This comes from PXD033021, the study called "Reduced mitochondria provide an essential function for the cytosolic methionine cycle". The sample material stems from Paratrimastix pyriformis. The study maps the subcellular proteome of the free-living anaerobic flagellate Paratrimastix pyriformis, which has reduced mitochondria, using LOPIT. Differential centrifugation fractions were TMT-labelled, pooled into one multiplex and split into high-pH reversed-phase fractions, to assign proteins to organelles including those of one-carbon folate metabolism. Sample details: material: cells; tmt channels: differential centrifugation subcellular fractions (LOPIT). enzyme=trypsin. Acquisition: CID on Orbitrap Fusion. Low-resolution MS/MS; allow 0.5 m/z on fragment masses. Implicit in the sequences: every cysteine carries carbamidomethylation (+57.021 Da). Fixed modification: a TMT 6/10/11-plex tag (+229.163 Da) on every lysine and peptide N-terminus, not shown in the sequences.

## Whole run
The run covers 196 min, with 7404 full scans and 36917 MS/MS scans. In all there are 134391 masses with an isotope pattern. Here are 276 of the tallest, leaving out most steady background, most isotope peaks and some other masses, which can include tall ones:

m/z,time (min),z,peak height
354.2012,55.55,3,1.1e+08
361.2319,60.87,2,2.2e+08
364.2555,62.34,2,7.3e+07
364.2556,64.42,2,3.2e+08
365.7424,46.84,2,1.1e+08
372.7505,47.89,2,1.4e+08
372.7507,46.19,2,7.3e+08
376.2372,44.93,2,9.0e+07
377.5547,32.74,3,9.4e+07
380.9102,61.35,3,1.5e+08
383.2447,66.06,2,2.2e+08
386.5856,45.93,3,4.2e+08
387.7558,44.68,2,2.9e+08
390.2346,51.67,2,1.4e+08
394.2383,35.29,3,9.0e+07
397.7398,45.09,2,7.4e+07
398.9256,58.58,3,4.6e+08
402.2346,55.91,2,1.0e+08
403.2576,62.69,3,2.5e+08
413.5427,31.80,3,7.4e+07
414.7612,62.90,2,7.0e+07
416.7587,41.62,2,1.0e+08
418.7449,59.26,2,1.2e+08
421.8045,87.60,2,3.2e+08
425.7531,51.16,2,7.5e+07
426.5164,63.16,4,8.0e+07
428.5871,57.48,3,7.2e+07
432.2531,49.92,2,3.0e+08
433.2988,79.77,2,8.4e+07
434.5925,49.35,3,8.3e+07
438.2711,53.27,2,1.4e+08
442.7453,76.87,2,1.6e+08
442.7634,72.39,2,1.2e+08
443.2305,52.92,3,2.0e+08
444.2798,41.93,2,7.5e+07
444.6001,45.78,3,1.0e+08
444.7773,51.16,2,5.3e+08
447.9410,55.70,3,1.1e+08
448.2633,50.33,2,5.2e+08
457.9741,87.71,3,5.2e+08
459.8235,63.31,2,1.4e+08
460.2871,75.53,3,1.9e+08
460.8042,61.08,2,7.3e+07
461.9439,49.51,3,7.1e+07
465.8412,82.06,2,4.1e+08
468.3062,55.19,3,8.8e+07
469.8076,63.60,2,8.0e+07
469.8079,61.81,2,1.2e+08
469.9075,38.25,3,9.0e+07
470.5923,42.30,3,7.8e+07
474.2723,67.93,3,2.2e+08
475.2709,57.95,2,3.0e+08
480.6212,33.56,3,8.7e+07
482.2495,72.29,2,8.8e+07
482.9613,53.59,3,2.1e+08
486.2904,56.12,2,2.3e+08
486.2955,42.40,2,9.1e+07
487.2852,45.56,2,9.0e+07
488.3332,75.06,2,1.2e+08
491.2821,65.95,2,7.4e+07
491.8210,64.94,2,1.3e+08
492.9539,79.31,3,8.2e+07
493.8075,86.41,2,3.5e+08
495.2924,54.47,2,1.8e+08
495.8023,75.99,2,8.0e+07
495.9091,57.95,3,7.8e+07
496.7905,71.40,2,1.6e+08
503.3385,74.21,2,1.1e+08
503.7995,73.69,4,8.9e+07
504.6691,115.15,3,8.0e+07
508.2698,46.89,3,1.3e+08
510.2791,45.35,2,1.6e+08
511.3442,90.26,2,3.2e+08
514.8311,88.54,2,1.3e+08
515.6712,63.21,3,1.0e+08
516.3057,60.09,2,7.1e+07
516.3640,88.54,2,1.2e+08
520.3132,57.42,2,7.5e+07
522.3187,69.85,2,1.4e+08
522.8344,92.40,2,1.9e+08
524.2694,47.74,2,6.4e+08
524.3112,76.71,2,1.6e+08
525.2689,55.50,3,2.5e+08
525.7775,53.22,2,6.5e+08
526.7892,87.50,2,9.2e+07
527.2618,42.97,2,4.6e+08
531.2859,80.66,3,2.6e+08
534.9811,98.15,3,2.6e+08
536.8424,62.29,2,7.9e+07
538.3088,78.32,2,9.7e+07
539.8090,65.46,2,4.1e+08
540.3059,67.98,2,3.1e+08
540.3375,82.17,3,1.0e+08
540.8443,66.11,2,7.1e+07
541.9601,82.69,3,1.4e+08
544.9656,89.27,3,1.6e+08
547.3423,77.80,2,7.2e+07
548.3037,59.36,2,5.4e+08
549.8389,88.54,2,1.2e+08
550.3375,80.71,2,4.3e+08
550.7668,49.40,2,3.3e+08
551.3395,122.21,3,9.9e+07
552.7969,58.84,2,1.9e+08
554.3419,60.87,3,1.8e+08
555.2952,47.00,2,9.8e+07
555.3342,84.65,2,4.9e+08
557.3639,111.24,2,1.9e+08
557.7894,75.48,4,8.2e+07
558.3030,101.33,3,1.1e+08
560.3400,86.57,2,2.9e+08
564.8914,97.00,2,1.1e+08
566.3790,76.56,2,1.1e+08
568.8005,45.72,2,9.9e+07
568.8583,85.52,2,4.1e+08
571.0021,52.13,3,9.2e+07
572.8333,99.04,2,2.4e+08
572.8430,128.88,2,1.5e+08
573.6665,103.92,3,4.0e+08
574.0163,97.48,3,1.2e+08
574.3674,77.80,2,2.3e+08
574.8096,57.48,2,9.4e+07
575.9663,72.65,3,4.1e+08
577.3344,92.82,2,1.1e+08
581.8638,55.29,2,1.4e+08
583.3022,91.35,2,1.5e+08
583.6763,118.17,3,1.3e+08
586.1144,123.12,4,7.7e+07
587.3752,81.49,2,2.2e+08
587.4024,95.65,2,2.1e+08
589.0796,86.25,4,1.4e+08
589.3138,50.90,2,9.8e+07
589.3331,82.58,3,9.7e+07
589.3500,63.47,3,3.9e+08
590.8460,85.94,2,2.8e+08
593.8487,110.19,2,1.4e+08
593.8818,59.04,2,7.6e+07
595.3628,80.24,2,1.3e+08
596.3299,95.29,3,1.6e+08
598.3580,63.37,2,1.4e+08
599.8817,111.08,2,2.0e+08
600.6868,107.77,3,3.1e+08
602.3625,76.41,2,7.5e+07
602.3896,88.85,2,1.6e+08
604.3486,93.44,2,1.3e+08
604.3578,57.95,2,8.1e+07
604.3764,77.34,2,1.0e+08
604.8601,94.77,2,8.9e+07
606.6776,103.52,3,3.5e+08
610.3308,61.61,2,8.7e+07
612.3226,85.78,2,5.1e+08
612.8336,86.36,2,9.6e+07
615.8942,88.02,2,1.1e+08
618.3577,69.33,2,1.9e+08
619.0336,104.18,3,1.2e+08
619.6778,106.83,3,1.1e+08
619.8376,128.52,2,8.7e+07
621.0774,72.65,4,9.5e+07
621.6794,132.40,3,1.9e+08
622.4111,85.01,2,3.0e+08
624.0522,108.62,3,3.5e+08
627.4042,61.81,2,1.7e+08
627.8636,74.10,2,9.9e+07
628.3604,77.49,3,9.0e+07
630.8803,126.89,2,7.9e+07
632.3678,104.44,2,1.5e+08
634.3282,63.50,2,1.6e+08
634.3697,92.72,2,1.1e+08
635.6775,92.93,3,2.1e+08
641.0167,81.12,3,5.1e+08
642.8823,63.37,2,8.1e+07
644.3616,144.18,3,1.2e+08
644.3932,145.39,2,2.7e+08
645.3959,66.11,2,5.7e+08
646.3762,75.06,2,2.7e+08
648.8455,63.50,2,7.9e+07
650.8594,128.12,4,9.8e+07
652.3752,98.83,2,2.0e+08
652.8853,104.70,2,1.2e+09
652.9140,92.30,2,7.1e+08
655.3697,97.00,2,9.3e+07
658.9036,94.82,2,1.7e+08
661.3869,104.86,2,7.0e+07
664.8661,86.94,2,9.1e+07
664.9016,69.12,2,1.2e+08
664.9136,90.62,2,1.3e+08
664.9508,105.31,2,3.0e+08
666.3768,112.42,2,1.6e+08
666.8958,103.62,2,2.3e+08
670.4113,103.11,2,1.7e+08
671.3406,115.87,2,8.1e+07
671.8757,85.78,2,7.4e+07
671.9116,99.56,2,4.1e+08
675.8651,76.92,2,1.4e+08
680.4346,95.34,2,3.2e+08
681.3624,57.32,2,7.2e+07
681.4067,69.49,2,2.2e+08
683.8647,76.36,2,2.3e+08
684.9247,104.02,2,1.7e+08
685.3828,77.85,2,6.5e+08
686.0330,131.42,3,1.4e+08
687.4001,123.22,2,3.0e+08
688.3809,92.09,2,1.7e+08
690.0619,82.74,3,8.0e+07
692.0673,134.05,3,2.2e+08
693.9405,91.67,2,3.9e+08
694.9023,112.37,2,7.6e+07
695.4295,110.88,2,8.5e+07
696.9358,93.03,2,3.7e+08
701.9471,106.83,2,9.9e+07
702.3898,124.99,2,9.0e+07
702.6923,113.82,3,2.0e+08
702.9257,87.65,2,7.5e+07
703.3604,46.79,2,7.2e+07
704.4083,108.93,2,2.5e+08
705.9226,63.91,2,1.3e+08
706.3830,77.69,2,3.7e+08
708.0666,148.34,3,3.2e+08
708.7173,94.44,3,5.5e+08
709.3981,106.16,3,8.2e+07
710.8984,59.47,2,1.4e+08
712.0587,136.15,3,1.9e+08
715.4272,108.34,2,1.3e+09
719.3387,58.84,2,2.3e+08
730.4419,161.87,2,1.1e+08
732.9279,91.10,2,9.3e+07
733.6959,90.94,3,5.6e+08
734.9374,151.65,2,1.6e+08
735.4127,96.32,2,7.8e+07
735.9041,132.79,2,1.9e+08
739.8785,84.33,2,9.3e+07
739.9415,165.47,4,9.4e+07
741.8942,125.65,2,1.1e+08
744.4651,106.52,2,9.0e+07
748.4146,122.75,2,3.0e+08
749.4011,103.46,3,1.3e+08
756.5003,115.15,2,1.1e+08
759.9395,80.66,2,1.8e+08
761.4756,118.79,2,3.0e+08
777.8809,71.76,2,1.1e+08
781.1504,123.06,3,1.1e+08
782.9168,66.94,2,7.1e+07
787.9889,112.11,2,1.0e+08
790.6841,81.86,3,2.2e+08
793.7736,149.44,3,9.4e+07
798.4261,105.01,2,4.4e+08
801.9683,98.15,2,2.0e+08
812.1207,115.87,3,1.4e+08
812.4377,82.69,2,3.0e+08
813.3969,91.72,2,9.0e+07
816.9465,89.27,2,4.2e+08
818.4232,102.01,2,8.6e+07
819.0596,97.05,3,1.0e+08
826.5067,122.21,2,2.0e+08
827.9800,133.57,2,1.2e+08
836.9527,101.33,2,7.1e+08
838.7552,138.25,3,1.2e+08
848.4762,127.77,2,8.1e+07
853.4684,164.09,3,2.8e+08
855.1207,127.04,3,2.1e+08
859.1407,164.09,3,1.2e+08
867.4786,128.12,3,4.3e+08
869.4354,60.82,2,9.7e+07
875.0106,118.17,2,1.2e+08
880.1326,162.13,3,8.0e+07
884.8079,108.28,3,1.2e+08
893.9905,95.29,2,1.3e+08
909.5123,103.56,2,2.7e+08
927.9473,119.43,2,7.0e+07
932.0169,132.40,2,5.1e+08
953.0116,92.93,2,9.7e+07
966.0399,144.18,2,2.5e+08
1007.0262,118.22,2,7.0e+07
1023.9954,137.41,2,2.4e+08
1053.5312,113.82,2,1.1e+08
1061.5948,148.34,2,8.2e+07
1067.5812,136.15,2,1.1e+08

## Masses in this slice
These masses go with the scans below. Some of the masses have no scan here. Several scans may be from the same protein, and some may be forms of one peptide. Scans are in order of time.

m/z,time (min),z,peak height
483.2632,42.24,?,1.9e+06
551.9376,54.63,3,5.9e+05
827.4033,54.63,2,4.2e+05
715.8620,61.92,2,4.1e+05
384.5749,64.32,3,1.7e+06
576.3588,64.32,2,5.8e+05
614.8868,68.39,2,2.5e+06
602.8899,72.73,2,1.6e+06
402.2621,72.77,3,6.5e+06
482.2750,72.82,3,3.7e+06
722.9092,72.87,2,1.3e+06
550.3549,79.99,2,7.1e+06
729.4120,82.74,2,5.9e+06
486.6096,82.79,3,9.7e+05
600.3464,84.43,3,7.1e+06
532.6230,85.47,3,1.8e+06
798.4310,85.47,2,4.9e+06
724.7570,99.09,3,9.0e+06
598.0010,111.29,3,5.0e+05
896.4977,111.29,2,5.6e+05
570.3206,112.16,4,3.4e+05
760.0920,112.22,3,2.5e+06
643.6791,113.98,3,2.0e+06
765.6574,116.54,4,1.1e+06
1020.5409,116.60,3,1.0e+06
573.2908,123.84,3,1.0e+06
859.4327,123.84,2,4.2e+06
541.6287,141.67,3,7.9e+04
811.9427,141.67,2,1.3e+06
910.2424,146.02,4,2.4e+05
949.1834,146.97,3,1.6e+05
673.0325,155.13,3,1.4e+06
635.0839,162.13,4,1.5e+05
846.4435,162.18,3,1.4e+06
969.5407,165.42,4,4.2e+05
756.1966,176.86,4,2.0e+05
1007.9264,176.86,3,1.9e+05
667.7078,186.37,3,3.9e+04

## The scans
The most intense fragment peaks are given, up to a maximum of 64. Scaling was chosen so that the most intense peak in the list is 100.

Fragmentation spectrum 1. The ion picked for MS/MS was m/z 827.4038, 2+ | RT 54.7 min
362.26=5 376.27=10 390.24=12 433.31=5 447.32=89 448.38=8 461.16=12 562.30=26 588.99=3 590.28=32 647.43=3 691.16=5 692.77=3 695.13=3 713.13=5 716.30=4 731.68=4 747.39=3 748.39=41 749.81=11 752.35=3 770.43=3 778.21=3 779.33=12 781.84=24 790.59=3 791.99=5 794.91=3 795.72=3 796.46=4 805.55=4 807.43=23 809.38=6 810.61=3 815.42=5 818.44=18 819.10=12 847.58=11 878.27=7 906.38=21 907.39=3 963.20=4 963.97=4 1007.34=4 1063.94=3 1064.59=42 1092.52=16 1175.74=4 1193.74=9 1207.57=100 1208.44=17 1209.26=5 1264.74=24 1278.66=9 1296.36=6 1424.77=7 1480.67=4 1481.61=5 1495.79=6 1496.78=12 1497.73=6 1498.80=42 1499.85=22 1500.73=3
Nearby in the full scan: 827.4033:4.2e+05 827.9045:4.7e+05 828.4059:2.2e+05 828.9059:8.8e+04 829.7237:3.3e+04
Sequence: CAEGCVGEDAK - 99%
Fragment assignments: 376.27 (y1), 447.32 (y2), 748.39 (y5), 847.58 (y6), 1064.59 (y8), 1193.74 (y9), 1264.74 (y10), 390.24 (b1), 461.16 (b2), 590.28 (b3), 647.43 (b4), 807.43 (b5), 906.38 (b6), 1092.52 (b8), 1207.57 (b9), 1278.66 (b10), 1175.74 (y9-H2O), 362.26 (a1), 433.31 (a2), 779.33 (a5), 562.30 (y3 or a3), 818.44 (precursor-H2O²⁺), 448.38 (y2 isotope), 907.39 (b6 isotope), 1208.44 (b9 isotope)

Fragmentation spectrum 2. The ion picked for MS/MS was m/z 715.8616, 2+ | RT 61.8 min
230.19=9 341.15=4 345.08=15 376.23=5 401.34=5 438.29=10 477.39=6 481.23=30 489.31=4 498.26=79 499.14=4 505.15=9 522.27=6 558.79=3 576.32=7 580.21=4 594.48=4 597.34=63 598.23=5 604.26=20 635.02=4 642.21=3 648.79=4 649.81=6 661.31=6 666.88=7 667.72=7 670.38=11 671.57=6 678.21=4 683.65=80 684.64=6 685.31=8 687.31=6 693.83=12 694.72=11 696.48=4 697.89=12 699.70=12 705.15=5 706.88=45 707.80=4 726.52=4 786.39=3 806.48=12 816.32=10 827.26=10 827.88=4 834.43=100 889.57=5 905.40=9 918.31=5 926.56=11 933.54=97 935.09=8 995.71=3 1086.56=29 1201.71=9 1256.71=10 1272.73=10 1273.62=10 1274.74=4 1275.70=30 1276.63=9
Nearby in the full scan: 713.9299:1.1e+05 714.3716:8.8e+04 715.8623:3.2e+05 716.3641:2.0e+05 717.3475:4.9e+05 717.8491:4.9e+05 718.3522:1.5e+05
Sequence: DCVTEVPPER - 99%
Fragment assignments: 401.34 (y3), 498.26 (y4), 597.34 (y5), 726.52 (y6), 827.26 (y7), 926.56 (y8), 1086.56 (y9), 345.08 (b1), 505.15 (b2), 604.26 (b3), 705.15 (b4), 834.43 (b5), 933.54 (b6), 1256.71 (b9), 481.23 (y4-NH3), 687.31 (b4-H2O), 816.32 (b5-H2O), 477.39 (a2), 576.32 (a3), 806.48 (a5), 905.40 (a6), 706.88 (precursor-H2O²⁺), 499.14 (y4 isotope), 598.23 (y5 isotope)

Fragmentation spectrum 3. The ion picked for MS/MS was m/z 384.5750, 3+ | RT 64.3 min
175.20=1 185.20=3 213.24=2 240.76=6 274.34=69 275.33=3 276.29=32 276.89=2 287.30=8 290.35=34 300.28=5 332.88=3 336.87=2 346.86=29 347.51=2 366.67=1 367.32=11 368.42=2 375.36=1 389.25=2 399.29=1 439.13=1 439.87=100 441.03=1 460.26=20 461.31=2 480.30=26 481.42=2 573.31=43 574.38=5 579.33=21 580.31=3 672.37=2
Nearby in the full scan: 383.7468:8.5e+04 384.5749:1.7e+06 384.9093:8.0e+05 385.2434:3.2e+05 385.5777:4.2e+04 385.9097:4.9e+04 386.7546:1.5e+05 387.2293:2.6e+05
Sequence: HLVLADVR - 99%
Fragment assignments: 274.34 (y2), 389.25 (y3), 460.26 (y4), 573.31 (y5), 287.30 (y5²⁺), 672.37 (y6), 336.87 (y6²⁺), 367.32 (b1), 480.30 (b2), 240.76 (b2²⁺), 579.33 (b3), 290.35 (b3²⁺), 346.86 (b4²⁺), 439.87 (b6²⁺), 368.42 (b1 isotope), 461.31 (y4 isotope), 481.42 (b2 isotope), 574.38 (y5 isotope), 580.31 (b3 isotope)

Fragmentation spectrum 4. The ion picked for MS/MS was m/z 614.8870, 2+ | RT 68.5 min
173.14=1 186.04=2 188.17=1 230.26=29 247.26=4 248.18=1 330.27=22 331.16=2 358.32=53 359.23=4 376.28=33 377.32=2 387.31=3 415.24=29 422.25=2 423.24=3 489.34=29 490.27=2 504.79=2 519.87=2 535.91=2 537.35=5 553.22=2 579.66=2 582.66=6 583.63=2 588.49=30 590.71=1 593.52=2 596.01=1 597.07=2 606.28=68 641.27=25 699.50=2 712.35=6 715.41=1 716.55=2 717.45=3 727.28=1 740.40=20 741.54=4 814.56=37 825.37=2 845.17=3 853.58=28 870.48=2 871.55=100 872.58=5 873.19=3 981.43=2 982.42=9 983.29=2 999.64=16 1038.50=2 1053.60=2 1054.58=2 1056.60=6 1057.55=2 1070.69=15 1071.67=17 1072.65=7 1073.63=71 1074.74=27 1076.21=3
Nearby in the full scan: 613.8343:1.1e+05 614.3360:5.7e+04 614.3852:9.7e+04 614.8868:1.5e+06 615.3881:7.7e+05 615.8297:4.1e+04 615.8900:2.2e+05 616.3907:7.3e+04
Sequence: QGPEVLK - 99%
Fragment assignments: 376.28 (y1), 489.34 (y2), 588.49 (y3), 717.45 (y4), 814.56 (y5), 871.55 (y6), 415.24 (b2), 641.27 (b4), 740.40 (b5), 699.50 (y4-H2O), 330.27 (a1), 387.31 (a2), 712.35 (a5), 358.32 (b1 or y1-H2O), 853.58 (b6 or y6-H2O), 606.28 (precursor-H2O²⁺), 377.32 (y1 isotope), 490.27 (y2 isotope), 741.54 (b5 isotope), 872.58 (y6 isotope)

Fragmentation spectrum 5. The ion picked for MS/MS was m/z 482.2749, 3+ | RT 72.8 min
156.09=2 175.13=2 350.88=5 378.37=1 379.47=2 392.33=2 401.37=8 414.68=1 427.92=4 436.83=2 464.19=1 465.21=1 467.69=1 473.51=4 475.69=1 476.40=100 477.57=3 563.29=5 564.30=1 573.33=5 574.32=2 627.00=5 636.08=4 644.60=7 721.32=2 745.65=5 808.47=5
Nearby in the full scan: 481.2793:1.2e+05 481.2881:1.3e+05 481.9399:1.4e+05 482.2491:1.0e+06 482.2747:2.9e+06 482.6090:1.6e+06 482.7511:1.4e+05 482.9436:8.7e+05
Sequence: GIYHTAGLLDR - 99%
Fragment assignments: 573.33 (y5), 644.60 (y6), 745.65 (y7), 563.29 (b3), 350.88 (b4²⁺), 401.37 (b5²⁺), 436.83 (b6²⁺), 636.08 (b10²⁺), 392.33 (b5-H2O²⁺), 427.92 (b6-H2O²⁺), 627.00 (b10-H2O²⁺), 476.40 (precursor-H2O³⁺), 564.30 (b3 isotope), 574.32 (y5 isotope)

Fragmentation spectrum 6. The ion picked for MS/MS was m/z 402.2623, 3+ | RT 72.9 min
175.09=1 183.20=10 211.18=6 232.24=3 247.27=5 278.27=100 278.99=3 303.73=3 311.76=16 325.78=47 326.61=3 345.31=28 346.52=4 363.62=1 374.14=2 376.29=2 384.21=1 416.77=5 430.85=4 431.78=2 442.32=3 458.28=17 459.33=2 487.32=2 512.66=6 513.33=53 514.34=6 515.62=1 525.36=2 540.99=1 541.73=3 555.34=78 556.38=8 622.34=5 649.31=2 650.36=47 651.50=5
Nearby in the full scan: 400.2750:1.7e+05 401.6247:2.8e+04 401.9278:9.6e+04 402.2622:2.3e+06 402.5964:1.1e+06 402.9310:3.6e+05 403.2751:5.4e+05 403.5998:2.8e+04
Sequence: LVAHPLLGR - 99%
Fragment assignments: 175.09 (y1), 232.24 (y2), 345.31 (y3), 458.28 (y4), 555.34 (y5), 278.27 (y5²⁺), 442.32 (b2), 513.33 (b3), 650.36 (b4), 325.78 (b4²⁺), 430.85 (b6²⁺), 459.33 (y4 isotope), 514.34 (b3 isotope), 556.38 (y5 isotope), 651.50 (b4 isotope)

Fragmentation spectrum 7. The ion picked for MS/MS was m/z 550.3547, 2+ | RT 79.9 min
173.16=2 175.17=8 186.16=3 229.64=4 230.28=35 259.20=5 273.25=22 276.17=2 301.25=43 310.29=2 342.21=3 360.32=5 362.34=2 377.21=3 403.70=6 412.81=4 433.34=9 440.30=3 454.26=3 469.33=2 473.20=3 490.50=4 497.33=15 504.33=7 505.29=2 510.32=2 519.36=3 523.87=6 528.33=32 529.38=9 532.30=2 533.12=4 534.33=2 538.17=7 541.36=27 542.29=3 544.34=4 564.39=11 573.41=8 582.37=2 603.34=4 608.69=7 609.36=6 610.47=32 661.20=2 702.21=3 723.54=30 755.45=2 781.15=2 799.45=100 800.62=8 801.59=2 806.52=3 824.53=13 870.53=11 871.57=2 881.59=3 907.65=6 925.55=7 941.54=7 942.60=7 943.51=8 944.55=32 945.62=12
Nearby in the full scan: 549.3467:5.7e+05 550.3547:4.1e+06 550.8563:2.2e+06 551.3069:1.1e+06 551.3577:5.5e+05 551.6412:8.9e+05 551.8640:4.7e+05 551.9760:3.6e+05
Sequence: APVILTTR - 99%
Fragment assignments: 175.17 (y1), 276.17 (y2), 377.21 (y3), 603.34 (y5), 799.45 (y7), 301.25 (b1), 497.33 (b3), 610.47 (b4), 723.54 (b5), 824.53 (b6), 925.55 (b7), 259.20 (y2-NH3), 473.20 (y4-NH3), 806.52 (b6-H2O), 907.65 (b7-H2O), 273.25 (a1), 469.33 (a3), 541.36 (precursor-H2O²⁺), 800.62 (y7 isotope)

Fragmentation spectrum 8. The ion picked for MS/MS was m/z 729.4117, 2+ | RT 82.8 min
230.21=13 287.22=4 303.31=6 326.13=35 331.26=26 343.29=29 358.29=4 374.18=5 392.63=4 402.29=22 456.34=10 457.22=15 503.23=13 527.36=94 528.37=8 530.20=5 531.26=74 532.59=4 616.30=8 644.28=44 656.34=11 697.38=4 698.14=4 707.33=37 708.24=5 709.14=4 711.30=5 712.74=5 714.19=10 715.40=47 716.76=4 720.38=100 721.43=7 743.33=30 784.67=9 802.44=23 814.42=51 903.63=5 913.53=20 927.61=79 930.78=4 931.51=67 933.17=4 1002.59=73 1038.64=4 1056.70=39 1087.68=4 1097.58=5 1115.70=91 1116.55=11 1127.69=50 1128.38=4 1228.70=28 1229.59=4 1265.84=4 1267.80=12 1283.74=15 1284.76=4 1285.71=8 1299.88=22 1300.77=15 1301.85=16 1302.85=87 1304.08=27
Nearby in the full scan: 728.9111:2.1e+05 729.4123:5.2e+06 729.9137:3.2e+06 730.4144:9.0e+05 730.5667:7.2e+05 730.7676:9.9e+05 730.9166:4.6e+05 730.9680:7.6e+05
Sequence: TAELASEALPAR - 99%
Fragment assignments: 343.29 (y3), 456.34 (y4), 527.36 (y5), 656.34 (y6), 743.33 (y7), 814.42 (y8), 927.61 (y9), 1056.70 (y10), 1127.69 (y11), 331.26 (b1), 402.29 (b2), 531.26 (b3), 644.28 (b4), 715.40 (b5), 802.44 (b6), 931.51 (b7), 1002.59 (b8), 1115.70 (b9), 1283.74 (b11), 1038.64 (y10-H2O), 697.38 (b5-H2O), 784.67 (b6-H2O), 913.53 (b7-H2O), 1097.58 (b9-H2O), 1265.84 (b11-H2O), 303.31 (a1), 374.18 (a2), 503.23 (a3), 616.30 (a4), 903.63 (a7), 1087.68 (a9), 720.38 (precursor-H2O²⁺), 528.37 (y5 isotope), 1116.55 (b9 isotope), 1284.76 (b11 isotope)

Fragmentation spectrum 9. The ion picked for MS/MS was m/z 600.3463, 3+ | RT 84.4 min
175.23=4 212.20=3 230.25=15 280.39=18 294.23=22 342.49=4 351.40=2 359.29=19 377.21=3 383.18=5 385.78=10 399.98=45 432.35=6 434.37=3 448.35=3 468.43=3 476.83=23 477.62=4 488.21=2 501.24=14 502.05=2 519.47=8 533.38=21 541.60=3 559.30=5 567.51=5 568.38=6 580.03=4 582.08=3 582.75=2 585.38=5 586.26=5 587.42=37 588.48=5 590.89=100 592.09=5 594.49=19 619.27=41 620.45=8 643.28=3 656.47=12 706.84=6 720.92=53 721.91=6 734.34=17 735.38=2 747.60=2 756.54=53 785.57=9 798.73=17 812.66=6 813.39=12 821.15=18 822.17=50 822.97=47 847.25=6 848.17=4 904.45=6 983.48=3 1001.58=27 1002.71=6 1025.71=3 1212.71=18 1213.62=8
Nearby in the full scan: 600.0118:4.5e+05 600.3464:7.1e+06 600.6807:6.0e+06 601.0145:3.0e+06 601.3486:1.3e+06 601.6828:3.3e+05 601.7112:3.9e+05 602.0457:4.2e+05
Sequence: KPNPGIDMEALR - 99%
Fragment assignments: 175.23 (y1), 359.29 (y3), 488.21 (y4), 619.27 (y5), 734.34 (y6), 904.45 (y8), 1001.58 (y9), 501.24 (y9²⁺), 1212.71 (y11), 587.42 (b1), 294.23 (b1²⁺), 798.73 (b3), 399.98 (b3²⁺), 448.35 (b4²⁺), 476.83 (b5²⁺), 533.38 (b6²⁺), 590.89 (b7²⁺), 720.92 (b9²⁺), 756.54 (b10²⁺), 813.39 (b11²⁺), 656.47 (b8²⁺ or a2), 594.49 (precursor-H2O³⁺), 588.48 (b1 isotope), 620.45 (y5 isotope), 735.38 (y6 isotope), 1002.71 (y9 isotope), 1213.62 (y11 isotope)

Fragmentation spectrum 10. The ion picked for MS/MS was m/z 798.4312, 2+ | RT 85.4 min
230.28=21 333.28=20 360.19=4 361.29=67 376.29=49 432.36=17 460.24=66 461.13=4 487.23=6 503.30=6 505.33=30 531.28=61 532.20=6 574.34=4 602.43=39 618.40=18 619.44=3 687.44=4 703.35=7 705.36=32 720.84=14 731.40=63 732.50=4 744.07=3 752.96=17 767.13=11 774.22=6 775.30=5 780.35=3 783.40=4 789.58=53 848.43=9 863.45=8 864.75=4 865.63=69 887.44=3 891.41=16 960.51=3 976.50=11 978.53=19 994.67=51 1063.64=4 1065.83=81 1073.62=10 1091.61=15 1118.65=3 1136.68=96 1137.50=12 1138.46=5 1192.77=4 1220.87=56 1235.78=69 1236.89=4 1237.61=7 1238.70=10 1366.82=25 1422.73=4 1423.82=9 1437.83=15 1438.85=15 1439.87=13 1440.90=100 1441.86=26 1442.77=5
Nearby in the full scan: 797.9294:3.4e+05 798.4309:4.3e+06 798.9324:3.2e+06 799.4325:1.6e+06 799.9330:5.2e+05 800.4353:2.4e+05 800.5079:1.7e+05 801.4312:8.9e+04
Sequence: MVAAECSLEK - 99%
Fragment assignments: 376.29 (y1), 505.33 (y2), 618.40 (y3), 705.36 (y4), 865.63 (y5), 994.67 (y6), 1065.83 (y7), 1136.68 (y8), 1235.78 (y9), 361.29 (b1), 460.24 (b2), 531.28 (b3), 602.43 (b4), 731.40 (b5), 891.41 (b6), 978.53 (b7), 1091.61 (b8), 1220.87 (b9), 487.23 (y2-H2O), 687.44 (y4-H2O), 848.43 (y5-NH3), 976.50 (y6-H2O), 1118.65 (y8-H2O), 960.51 (b7-H2O), 1073.62 (b8-H2O), 333.28 (a1), 432.36 (a2), 503.30 (a3), 574.34 (a4), 863.45 (a6), 1063.64 (a8), 1192.77 (a9), 789.58 (precursor-H2O²⁺), 461.13 (b2 isotope), 532.20 (b3 isotope), 619.44 (y3 isotope), 732.50 (b5 isotope), 1137.50 (y8 isotope), 1236.89 (y9 isotope)

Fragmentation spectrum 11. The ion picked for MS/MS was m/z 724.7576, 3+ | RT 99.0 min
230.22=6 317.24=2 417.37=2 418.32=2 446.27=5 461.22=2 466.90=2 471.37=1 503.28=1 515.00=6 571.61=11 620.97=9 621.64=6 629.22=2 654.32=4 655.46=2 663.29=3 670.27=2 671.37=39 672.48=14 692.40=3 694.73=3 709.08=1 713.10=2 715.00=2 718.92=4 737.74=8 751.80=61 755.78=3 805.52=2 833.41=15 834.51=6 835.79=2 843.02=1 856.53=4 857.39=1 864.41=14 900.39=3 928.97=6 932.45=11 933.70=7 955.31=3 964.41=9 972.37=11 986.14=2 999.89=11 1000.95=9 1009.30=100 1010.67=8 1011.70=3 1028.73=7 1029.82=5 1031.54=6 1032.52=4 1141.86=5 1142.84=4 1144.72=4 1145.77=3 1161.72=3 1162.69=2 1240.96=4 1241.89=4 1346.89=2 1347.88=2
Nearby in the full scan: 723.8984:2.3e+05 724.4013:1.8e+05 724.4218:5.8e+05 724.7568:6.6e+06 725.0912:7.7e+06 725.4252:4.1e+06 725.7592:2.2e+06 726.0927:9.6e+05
Sequence: SEGCGLVVLKPLSQAR - 99%
Fragment assignments: 461.22 (y4), 671.37 (y6), 1028.73 (y7), 515.00 (y7²⁺), 1141.86 (y8), 571.61 (y8²⁺), 620.97 (y9²⁺), 755.78 (y12²⁺), 835.79 (y13²⁺), 864.41 (y14²⁺), 317.24 (b1), 446.27 (b2), 503.28 (b3), 663.29 (b4), 833.41 (b6), 932.45 (b7), 1031.54 (b8), 1144.72 (b9), 751.80 (b10²⁺), 856.53 (b12²⁺), 964.41 (b14²⁺), 999.89 (b15²⁺), 654.32 (y6-NH3), 1010.67 (y7-H2O), 672.48 (y6 isotope), 834.51 (b6 isotope), 1029.82 (y7 isotope), 1032.52 (b8 isotope), 1142.84 (y8 isotope), 1145.77 (b9 isotope)

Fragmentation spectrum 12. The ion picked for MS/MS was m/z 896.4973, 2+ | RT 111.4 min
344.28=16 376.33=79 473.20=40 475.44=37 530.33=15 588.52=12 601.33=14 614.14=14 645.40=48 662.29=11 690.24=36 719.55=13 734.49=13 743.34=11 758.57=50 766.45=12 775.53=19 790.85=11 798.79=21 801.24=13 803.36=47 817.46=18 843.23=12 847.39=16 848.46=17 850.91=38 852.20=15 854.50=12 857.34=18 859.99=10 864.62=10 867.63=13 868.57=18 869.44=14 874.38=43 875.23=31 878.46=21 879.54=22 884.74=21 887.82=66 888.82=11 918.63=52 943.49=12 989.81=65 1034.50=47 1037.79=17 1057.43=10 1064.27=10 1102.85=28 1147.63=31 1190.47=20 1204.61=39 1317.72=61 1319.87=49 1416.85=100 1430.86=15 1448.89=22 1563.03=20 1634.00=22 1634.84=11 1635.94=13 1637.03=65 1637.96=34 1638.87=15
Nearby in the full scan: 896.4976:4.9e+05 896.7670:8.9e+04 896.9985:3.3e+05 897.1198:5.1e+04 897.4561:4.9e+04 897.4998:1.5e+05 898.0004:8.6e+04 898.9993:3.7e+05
Sequence: NEGCLACLGLVK - 99%
Fragment assignments: 376.33 (y1), 475.44 (y2), 588.52 (y3), 645.40 (y4), 758.57 (y5), 918.63 (y6), 989.81 (y7), 1102.85 (y8), 1319.87 (y10), 1448.89 (y11), 344.28 (b1), 473.20 (b2), 530.33 (b3), 690.24 (b4), 803.36 (b5), 874.38 (b6), 1034.50 (b7), 1147.63 (b8), 1204.61 (b9), 1317.72 (b10), 1416.85 (b11), 1430.86 (y11-H2O), 857.34 (b6-NH3), 662.29 (a4), 775.53 (a5), 887.82 (precursor-H2O²⁺)

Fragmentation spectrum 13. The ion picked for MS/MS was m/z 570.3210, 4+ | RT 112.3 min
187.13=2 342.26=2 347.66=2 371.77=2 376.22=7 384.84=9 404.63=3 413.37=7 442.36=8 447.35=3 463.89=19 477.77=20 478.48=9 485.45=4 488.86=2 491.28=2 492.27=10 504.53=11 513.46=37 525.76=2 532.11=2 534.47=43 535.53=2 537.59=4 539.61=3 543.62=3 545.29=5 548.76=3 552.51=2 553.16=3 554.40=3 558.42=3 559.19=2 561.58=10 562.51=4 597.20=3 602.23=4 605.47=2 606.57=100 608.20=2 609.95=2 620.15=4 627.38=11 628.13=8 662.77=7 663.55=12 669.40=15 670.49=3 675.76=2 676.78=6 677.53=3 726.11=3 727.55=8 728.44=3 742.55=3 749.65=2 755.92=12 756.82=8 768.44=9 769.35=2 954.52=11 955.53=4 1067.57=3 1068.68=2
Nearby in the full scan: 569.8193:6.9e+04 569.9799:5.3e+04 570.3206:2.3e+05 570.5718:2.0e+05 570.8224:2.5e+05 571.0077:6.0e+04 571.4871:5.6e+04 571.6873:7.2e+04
Sequence: VPDGAVGEIWVN[+0.9840]GAHVAK - 95%
Fragment assignments: 376.22 (y1), 447.35 (y2), 342.26 (y4²⁺), 463.89 (y7²⁺), 606.57 (y9²⁺), 727.55 (y11²⁺), 755.92 (y12²⁺), 504.53 (y12³⁺), 669.40 (b5), 768.44 (b6), 384.84 (b6²⁺), 954.52 (b8), 477.77 (b8²⁺), 1067.57 (b9), 534.47 (b9²⁺), 627.38 (b10²⁺), 513.46 (a3 or y8²⁺), 670.49 (b5 isotope), 769.35 (b6 isotope), 955.53 (b8 isotope), 1068.68 (b9 isotope)

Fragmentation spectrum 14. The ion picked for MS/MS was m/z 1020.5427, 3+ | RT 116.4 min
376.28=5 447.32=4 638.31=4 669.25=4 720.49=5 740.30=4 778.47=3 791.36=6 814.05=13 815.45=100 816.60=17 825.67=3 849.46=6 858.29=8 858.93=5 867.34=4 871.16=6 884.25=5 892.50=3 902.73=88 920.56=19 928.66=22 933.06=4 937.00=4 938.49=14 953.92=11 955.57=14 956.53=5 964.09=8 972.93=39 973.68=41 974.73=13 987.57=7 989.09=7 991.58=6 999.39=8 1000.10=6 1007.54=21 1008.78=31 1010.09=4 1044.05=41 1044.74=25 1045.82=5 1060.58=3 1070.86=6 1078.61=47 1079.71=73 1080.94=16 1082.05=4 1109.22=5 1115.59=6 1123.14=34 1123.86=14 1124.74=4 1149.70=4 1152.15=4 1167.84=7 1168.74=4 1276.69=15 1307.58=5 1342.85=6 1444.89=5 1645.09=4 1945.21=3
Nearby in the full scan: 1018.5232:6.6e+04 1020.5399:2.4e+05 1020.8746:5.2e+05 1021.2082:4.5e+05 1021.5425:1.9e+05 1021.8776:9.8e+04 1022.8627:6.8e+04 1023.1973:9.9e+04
Sequence: QYQAAESAPTPASIASAAAAASPEAAAK - 99%
Fragment assignments: 376.28 (y1), 447.32 (y2), 815.45 (y6), 902.73 (y7), 973.68 (y8), 1044.74 (y9), 1115.59 (y10), 991.58 (y20²⁺), 720.49 (b4), 791.36 (b5), 920.56 (b6), 1007.54 (b7), 1078.61 (b8), 1276.69 (b10), 1444.89 (b12), 858.29 (b15²⁺), 972.93 (b18²⁺), 1008.78 (b19²⁺), 1044.05 (b20²⁺), 1079.71 (b21²⁺), 1123.14 (b22²⁺), 955.57 (y8-H2O), 1060.58 (b8-H2O), 814.05 (b14-H2O²⁺), 928.66 (b17-H2O²⁺), 964.09 (b18-H2O²⁺), 816.60 (y6 isotope), 956.53 (y8-H2O isotope), 974.73 (y8 isotope), 1045.82 (y9 isotope)

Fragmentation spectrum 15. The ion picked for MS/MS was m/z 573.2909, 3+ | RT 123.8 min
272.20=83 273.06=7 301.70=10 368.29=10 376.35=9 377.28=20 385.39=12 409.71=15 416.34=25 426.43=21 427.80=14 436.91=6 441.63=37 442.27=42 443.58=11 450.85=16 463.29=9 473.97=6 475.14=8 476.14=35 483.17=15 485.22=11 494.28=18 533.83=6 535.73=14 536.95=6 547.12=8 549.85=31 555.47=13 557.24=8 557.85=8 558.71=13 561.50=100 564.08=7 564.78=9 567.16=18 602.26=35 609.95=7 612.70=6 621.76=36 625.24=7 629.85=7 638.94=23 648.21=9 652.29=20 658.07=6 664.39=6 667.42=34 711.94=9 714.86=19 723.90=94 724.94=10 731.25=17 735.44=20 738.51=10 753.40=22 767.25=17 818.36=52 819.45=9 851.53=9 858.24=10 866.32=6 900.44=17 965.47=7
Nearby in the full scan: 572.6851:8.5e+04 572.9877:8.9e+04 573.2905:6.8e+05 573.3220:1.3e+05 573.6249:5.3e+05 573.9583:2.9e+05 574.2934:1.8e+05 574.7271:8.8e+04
Sequence: FFQTFSECGLPR - 99%
Fragment assignments: 272.20 (y2), 442.27 (y4), 602.26 (y5), 301.70 (y5²⁺), 731.25 (y6), 818.36 (y7), 409.71 (y7²⁺), 965.47 (y8), 483.17 (y8²⁺), 533.83 (y9²⁺), 377.28 (b1), 652.29 (b3), 753.40 (b4), 900.44 (b5), 494.28 (b6²⁺), 558.71 (b7²⁺), 638.94 (b8²⁺), 667.42 (b9²⁺), 723.90 (b10²⁺), 485.22 (b6-H2O²⁺), 549.85 (b7-H2O²⁺), 629.85 (b8-H2O²⁺), 714.86 (b10-H2O²⁺), 819.45 (y7 isotope)

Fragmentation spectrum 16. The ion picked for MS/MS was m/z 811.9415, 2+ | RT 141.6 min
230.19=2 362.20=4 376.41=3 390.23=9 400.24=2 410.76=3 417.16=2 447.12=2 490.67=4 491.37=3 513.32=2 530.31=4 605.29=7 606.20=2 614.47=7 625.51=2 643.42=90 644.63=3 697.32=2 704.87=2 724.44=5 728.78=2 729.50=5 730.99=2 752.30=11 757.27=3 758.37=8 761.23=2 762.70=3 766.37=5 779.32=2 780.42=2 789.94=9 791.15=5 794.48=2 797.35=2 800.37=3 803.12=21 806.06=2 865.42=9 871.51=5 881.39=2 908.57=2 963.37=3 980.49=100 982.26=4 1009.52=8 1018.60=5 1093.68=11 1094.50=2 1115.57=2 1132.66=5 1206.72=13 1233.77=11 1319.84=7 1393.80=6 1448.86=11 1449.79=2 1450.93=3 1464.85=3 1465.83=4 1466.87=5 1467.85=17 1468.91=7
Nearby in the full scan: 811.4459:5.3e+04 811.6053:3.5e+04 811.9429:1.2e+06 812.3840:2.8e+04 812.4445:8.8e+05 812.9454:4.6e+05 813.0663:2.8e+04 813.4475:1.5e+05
Sequence: CTNFIDILIER - 99%
Fragment assignments: 530.31 (y4), 643.42 (y5), 758.37 (y6), 871.51 (y7), 1018.60 (y8), 1132.66 (y9), 1233.77 (y10), 390.23 (b1), 491.37 (b2), 605.29 (b3), 752.30 (b4), 865.42 (b5), 980.49 (b6), 1093.68 (b7), 1206.72 (b8), 1319.84 (b9), 1448.86 (b10), 513.32 (y4-NH3), 963.37 (b6-NH3), 362.20 (a1), 724.44 (a4), 803.12 (precursor-H2O²⁺), 606.20 (b3 isotope), 1094.50 (b7 isotope), 1449.79 (b10 isotope)

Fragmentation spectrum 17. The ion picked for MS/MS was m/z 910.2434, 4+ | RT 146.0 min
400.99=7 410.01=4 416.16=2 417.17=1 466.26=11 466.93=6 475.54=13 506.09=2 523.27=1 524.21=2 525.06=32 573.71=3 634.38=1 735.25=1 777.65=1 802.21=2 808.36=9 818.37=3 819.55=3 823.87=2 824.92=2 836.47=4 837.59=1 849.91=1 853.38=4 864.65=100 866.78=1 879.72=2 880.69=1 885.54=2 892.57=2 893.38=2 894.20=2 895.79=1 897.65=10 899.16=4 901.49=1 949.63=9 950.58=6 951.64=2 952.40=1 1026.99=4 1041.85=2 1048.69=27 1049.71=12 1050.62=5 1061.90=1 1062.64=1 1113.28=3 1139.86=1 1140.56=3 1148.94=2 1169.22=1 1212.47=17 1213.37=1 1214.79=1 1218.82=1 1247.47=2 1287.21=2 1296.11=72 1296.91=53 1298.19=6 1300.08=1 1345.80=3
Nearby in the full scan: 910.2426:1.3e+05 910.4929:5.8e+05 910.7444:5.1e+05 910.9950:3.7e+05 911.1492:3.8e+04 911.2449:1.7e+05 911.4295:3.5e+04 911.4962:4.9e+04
Sequence: LYQTTLVPAPTTAGENVFEVQIHSIAPGDALR - 90%
Fragment assignments: 1247.47 (y24²⁺), 1296.11 (y25²⁺), 836.47 (b5), 949.63 (b6), 475.54 (b6²⁺), 1048.69 (b7), 525.06 (b7²⁺), 808.36 (y23³⁺ or a5), 837.59 (b5 isotope), 950.58 (b6 isotope), 1049.71 (b7 isotope)

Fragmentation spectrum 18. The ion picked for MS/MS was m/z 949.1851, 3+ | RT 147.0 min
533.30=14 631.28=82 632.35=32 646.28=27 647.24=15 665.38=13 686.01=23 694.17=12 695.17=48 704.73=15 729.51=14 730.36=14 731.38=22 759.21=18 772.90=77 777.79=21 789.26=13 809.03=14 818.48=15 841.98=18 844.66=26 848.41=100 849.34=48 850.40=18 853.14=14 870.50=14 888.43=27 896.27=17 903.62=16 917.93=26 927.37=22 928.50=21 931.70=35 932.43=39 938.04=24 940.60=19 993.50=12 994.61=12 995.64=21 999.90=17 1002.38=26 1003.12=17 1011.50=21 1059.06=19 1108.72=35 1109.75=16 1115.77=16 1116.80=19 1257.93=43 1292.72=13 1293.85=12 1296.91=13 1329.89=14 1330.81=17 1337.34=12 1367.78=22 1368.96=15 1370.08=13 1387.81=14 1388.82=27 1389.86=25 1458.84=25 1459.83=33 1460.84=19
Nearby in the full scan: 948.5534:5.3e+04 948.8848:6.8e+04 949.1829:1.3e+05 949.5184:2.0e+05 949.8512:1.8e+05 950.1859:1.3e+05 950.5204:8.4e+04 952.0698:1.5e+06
Sequence: LDYQVPGITIEPTM[+15.9949]QALVGQLGTR - 90%
Fragment assignments: 631.28 (y6), 646.28 (y12²⁺), 1387.81 (y13), 759.21 (y14²⁺), 999.90 (y19²⁺), 848.41 (b5), 1115.77 (b8), 1329.89 (b10), 1458.84 (b11), 731.38 (b4-H2O), 927.37 (b6-H2O), 1002.38 (b7 or b16²⁺), 632.35 (y6 isotope), 849.34 (b5 isotope)

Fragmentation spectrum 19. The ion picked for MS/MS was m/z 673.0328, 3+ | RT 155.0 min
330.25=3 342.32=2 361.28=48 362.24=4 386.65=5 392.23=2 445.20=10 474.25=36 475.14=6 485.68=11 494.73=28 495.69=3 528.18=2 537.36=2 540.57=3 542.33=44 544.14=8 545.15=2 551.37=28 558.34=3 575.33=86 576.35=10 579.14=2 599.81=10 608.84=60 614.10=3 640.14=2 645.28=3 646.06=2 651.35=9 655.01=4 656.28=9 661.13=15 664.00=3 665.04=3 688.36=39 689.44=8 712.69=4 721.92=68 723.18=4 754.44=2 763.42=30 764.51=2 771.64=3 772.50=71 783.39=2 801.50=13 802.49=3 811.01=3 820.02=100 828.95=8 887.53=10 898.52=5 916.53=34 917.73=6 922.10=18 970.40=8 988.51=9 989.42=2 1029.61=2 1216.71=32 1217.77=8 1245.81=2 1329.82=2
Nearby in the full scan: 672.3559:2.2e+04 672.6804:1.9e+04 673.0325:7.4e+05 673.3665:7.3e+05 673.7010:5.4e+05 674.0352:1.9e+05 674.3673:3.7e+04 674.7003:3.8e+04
Sequence: EGQEVDTLDILTIWR - 99%
Fragment assignments: 361.28 (y2), 474.25 (y3), 575.33 (y4), 688.36 (y5), 916.53 (y7), 1029.61 (y8), 1245.81 (y10), 544.14 (b3), 887.53 (b6), 988.51 (b7), 494.73 (b7²⁺), 551.37 (b8²⁺), 1216.71 (b9), 608.84 (b9²⁺), 1329.82 (b10), 721.92 (b11²⁺), 828.95 (b13²⁺), 922.10 (b14²⁺), 558.34 (y4-NH3), 898.52 (y7-H2O), 754.44 (b5-H2O), 970.40 (b7-H2O), 485.68 (b7-H2O²⁺), 542.33 (b8-H2O²⁺), 599.81 (b9-H2O²⁺), 763.42 (b12-H2O²⁺), 820.02 (b13-H2O²⁺), 656.28 (b4-NH3 or b10-H2O²⁺), 772.50 (b5 or b12²⁺), 801.50 (y6 or y13²⁺), 362.24 (y2 isotope), 475.14 (y3 isotope), 545.15 (b3 isotope), 576.35 (y4 isotope), 689.44 (y5 isotope), 917.73 (y7 isotope), 989.42 (b7 isotope), 1217.77 (b9 isotope)

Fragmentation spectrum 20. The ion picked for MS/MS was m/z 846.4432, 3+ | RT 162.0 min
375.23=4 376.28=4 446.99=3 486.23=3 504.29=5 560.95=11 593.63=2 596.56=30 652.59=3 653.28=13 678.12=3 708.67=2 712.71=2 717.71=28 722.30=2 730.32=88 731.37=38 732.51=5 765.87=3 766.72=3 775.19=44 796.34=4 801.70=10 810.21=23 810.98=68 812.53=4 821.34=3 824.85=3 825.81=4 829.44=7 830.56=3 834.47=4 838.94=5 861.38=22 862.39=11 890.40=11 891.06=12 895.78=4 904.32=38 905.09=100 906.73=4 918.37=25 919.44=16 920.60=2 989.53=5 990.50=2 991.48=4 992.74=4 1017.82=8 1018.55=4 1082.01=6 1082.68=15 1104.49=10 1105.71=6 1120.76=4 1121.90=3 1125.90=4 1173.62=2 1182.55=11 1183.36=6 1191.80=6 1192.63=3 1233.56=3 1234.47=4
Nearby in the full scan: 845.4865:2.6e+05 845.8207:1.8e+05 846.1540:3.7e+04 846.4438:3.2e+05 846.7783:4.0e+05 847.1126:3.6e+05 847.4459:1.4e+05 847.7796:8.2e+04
Sequence: HLLEVAVEALEDAGMPEESLR - 99%
Fragment assignments: 375.23 (y3), 504.29 (y4), 730.32 (y6), 861.38 (y7), 918.37 (y8), 989.53 (y9), 1104.49 (y10), 1233.56 (y11), 722.30 (b4), 821.34 (b5), 991.48 (b7), 1120.76 (b8), 560.95 (b8²⁺), 1191.80 (b9), 596.56 (b9²⁺), 653.28 (b10²⁺), 717.71 (b11²⁺), 775.19 (b12²⁺), 810.21 (b13²⁺), 838.94 (b14²⁺), 904.32 (b15²⁺), 1017.82 (b17²⁺), 1082.01 (b18²⁺), 1182.55 (b20²⁺), 801.70 (b13-H2O²⁺), 731.37 (y6 isotope), 862.39 (y7 isotope), 919.44 (y8 isotope), 990.50 (y9 isotope), 1121.90 (b8 isotope), 1192.63 (b9 isotope)

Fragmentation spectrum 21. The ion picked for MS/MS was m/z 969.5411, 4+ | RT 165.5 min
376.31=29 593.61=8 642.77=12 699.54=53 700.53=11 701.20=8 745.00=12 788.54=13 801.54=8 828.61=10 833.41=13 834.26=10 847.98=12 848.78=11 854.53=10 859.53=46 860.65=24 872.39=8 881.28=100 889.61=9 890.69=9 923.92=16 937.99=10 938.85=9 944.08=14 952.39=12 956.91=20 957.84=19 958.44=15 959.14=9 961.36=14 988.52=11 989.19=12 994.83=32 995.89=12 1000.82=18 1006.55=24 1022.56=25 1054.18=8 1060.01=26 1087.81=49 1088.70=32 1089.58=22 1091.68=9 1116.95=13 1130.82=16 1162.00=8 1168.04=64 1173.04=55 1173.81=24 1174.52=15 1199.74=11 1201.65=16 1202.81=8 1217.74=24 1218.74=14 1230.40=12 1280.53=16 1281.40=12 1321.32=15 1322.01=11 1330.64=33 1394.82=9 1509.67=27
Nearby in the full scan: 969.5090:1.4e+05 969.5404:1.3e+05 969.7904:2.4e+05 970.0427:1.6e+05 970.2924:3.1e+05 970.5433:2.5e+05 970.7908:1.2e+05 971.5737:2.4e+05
Sequence: LLLENVAMAVQPAHSALWGLGGTVQTECPLLK - 90%
Fragment assignments: 376.31 (y1), 699.54 (y4), 859.53 (y5), 988.52 (y6), 1217.74 (y8), 989.19 (y26³⁺), 937.99 (b16²⁺), 994.83 (b17²⁺), 1087.81 (b18²⁺), 1173.04 (b20²⁺), 1201.65 (b21²⁺), 1280.53 (b23²⁺), 1199.74 (y8-H2O), 1394.82 (b11-NH3), 700.53 (y4 isotope), 860.65 (y5 isotope), 1218.74 (y8 isotope)

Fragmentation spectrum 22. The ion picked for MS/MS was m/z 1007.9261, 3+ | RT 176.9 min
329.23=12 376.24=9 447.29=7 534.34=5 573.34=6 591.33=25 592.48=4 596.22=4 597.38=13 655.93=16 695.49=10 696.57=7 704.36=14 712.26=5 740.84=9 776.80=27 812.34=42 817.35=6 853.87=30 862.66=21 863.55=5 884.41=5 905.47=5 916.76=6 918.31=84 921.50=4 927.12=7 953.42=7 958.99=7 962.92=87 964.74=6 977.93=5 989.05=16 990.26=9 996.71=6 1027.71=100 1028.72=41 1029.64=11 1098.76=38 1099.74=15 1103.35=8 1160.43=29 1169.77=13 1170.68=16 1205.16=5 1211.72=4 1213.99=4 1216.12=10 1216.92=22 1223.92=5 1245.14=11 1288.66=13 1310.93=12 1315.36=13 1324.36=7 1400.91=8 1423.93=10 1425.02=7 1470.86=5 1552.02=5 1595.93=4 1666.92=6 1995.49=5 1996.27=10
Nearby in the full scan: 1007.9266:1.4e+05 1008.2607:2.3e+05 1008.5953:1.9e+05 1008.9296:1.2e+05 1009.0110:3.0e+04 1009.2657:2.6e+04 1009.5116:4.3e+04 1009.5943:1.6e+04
Sequence: VPGLVSADGSVVLGAATEAAPLLLGSAK - 99%
Fragment assignments: 376.24 (y1), 447.29 (y2), 534.34 (y3), 591.33 (y4), 704.36 (y5), 1027.71 (y8), 1098.76 (y9), 1169.77 (y10), 1470.86 (y13), 1213.99 (y24²⁺), 329.23 (b1), 695.49 (b5), 1211.72 (b11), 1310.93 (b12), 655.93 (b12²⁺), 1423.93 (b13), 740.84 (b14²⁺), 1552.02 (b15), 776.80 (b15²⁺), 812.34 (b16²⁺), 862.66 (b17²⁺), 927.12 (b18²⁺), 962.92 (b19²⁺), 1103.35 (b22²⁺), 1216.12 (b24²⁺), 1245.14 (b25²⁺), 1288.66 (b26²⁺), 573.34 (y4-H2O), 918.31 (b18-H2O²⁺), 989.05 (b20-H2O²⁺), 592.48 (y4 isotope), 1028.72 (y8 isotope), 1099.74 (y9 isotope), 1425.02 (b13 isotope)

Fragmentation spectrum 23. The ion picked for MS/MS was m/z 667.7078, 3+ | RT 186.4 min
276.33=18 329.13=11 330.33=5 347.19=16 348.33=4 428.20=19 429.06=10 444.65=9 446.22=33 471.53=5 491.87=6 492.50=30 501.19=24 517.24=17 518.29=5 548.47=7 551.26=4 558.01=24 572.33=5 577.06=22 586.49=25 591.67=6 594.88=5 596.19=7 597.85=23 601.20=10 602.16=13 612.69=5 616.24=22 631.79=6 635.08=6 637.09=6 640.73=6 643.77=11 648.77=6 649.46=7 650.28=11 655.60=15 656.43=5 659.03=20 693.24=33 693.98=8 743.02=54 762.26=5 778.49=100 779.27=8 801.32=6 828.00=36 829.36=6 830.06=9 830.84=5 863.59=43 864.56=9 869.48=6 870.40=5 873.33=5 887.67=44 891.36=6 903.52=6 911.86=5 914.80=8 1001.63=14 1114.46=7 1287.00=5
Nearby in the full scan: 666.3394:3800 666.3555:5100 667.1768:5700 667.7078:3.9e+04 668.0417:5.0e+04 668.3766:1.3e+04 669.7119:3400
Sequence: AEELESLIGDVVAVATR - 99%
Fragment assignments: 276.33 (y2), 347.19 (y3), 446.22 (y4), 517.24 (y5), 616.24 (y6), 887.67 (y9), 601.20 (y12²⁺), 801.32 (b5), 1001.63 (b7), 1114.46 (b8), 558.01 (b8²⁺), 586.49 (b9²⁺), 643.77 (b10²⁺), 693.24 (b11²⁺), 743.02 (b12²⁺), 778.49 (b13²⁺), 828.00 (b14²⁺), 863.59 (b15²⁺), 329.13 (y3-H2O), 428.20 (y4-H2O), 869.48 (y9-H2O), 491.87 (y10-H2O²⁺), 444.65 (y9²⁺ or b6²⁺), 501.19 (y10²⁺ or b7²⁺), 518.29 (y5 isotope)

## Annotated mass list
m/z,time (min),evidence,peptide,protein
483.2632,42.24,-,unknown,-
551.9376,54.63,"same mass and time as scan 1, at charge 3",CAEGCVGEDAK,6-deoxyerythronolide-B synthase EryA1 (A0ABQ8UUU9)
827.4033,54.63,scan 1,CAEGCVGEDAK,6-deoxyerythronolide-B synthase EryA1 (A0ABQ8UUU9)
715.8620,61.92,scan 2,DCVTEVPPER,6-deoxyerythronolide-B synthase EryA1 (A0ABQ8UUU9)
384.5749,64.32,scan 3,HLVLADVR,6-deoxyerythronolide-B synthase EryA1 (A0ABQ8UUU9)
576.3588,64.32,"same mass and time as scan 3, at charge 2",HLVLADVR,6-deoxyerythronolide-B synthase EryA1 (A0ABQ8UUU9)
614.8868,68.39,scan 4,QGPEVLK,6-deoxyerythronolide-B synthase EryA1 (A0ABQ8UUU9)
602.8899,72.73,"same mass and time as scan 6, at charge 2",LVAHPLLGR,6-deoxyerythronolide-B synthase EryA1 (A0ABQ8UUU9)
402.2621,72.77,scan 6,LVAHPLLGR,6-deoxyerythronolide-B synthase EryA1 (A0ABQ8UUU9)
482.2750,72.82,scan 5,GIYHTAGLLDR,6-deoxyerythronolide-B synthase EryA1 (A0ABQ8UUU9)
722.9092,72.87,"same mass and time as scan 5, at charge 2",GIYHTAGLLDR,6-deoxyerythronolide-B synthase EryA1 (A0ABQ8UUU9)
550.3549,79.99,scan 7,APVILTTR,6-deoxyerythronolide-B synthase EryA1 (A0ABQ8UUU9)
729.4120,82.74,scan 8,TAELASEALPAR,6-deoxyerythronolide-B synthase EryA1 (A0ABQ8UUU9)
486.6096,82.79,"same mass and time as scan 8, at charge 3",TAELASEALPAR,6-deoxyerythronolide-B synthase EryA1 (A0ABQ8UUU9)
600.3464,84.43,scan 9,KPNPGIDMEALR,6-deoxyerythronolide-B synthase EryA1 (A0ABQ8UUU9)
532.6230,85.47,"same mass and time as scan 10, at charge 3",MVAAECSLEK,6-deoxyerythronolide-B synthase EryA1 (A0ABQ8UUU9)
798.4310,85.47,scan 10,MVAAECSLEK,6-deoxyerythronolide-B synthase EryA1 (A0ABQ8UUU9)
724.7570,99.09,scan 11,SEGCGLVVLKPLSQAR,6-deoxyerythronolide-B synthase EryA1 (A0ABQ8UUU9)
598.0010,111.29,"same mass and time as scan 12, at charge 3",NEGCLACLGLVK,6-deoxyerythronolide-B synthase EryA1 (A0ABQ8UUU9)
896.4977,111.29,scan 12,NEGCLACLGLVK,6-deoxyerythronolide-B synthase EryA1 (A0ABQ8UUU9)
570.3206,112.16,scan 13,VPDGAVGEIWVN[+0.9840]GAHVAK,6-deoxyerythronolide-B synthase EryA1 (A0ABQ8UUU9)
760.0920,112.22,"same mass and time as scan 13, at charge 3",VPDGAVGEIWVN[+0.9840]GAHVAK,6-deoxyerythronolide-B synthase EryA1 (A0ABQ8UUU9)
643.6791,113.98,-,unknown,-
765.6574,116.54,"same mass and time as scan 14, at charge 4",QYQAAESAPTPASIASAAAAASPEAAAK,6-deoxyerythronolide-B synthase EryA1 (A0ABQ8UUU9)
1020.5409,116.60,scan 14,QYQAAESAPTPASIASAAAAASPEAAAK,6-deoxyerythronolide-B synthase EryA1 (A0ABQ8UUU9)
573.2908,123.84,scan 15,FFQTFSECGLPR,6-deoxyerythronolide-B synthase EryA1 (A0ABQ8UUU9)
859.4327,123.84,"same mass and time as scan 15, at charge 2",FFQTFSECGLPR,6-deoxyerythronolide-B synthase EryA1 (A0ABQ8UUU9)
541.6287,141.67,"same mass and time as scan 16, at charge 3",CTNFIDILIER,6-deoxyerythronolide-B synthase EryA1 (A0ABQ8UUU9)
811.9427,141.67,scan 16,CTNFIDILIER,6-deoxyerythronolide-B synthase EryA1 (A0ABQ8UUU9)
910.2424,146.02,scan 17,LYQTTLVPAPTTAGENVFEVQIHSIAPGDALR,6-deoxyerythronolide-B synthase EryA1 (A0ABQ8UUU9)
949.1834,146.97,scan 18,LDYQVPGITIEPTM[+15.9949]QALVGQLGTR,6-deoxyerythronolide-B synthase EryA1 (A0ABQ8UUU9)
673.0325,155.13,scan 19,EGQEVDTLDILTIWR,6-deoxyerythronolide-B synthase EryA1 (A0ABQ8UUU9)
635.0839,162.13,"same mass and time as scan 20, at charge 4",HLLEVAVEALEDAGMPEESLR,6-deoxyerythronolide-B synthase EryA1 (A0ABQ8UUU9)
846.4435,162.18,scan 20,HLLEVAVEALEDAGMPEESLR,6-deoxyerythronolide-B synthase EryA1 (A0ABQ8UUU9)
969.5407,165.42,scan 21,LLLENVAMAVQPAHSALWGLGGTVQTECPLLK,6-deoxyerythronolide-B synthase EryA1 (A0ABQ8UUU9)
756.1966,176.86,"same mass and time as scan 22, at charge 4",VPGLVSADGSVVLGAATEAAPLLLGSAK,6-deoxyerythronolide-B synthase EryA1 (A0ABQ8UUU9)
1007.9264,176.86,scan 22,VPGLVSADGSVVLGAATEAAPLLLGSAK,6-deoxyerythronolide-B synthase EryA1 (A0ABQ8UUU9)
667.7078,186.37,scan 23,AEELESLIGDVVAVATR,6-deoxyerythronolide-B synthase EryA1 (A0ABQ8UUU9)

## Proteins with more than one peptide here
- Scans 1, 2, 3, 4, 5, 6, 7, 8, 9, 10, 11, 12, 13, 14, 15, 16, 17, 18, 19, 20, 21, 22 and 23: 23 peptides of 6-deoxyerythronolide-B synthase EryA1 (PAPYR_2110, A0ABQ8UUU9). These scans cover residues 19-29, 130-137, 322-333, 413-430, 579-593, 830-850, 1056-1071, 1148-1175, 1210-1221, 1520-1529, 1597-1613, 1678-1688, 2031-2042, 2080-2087, 2136-2146, 2239-2245, 2458-2467, 2957-2980, 3402-3410, 3488-3547, 3884-3895 and 3920-3951 of its 6229 residues.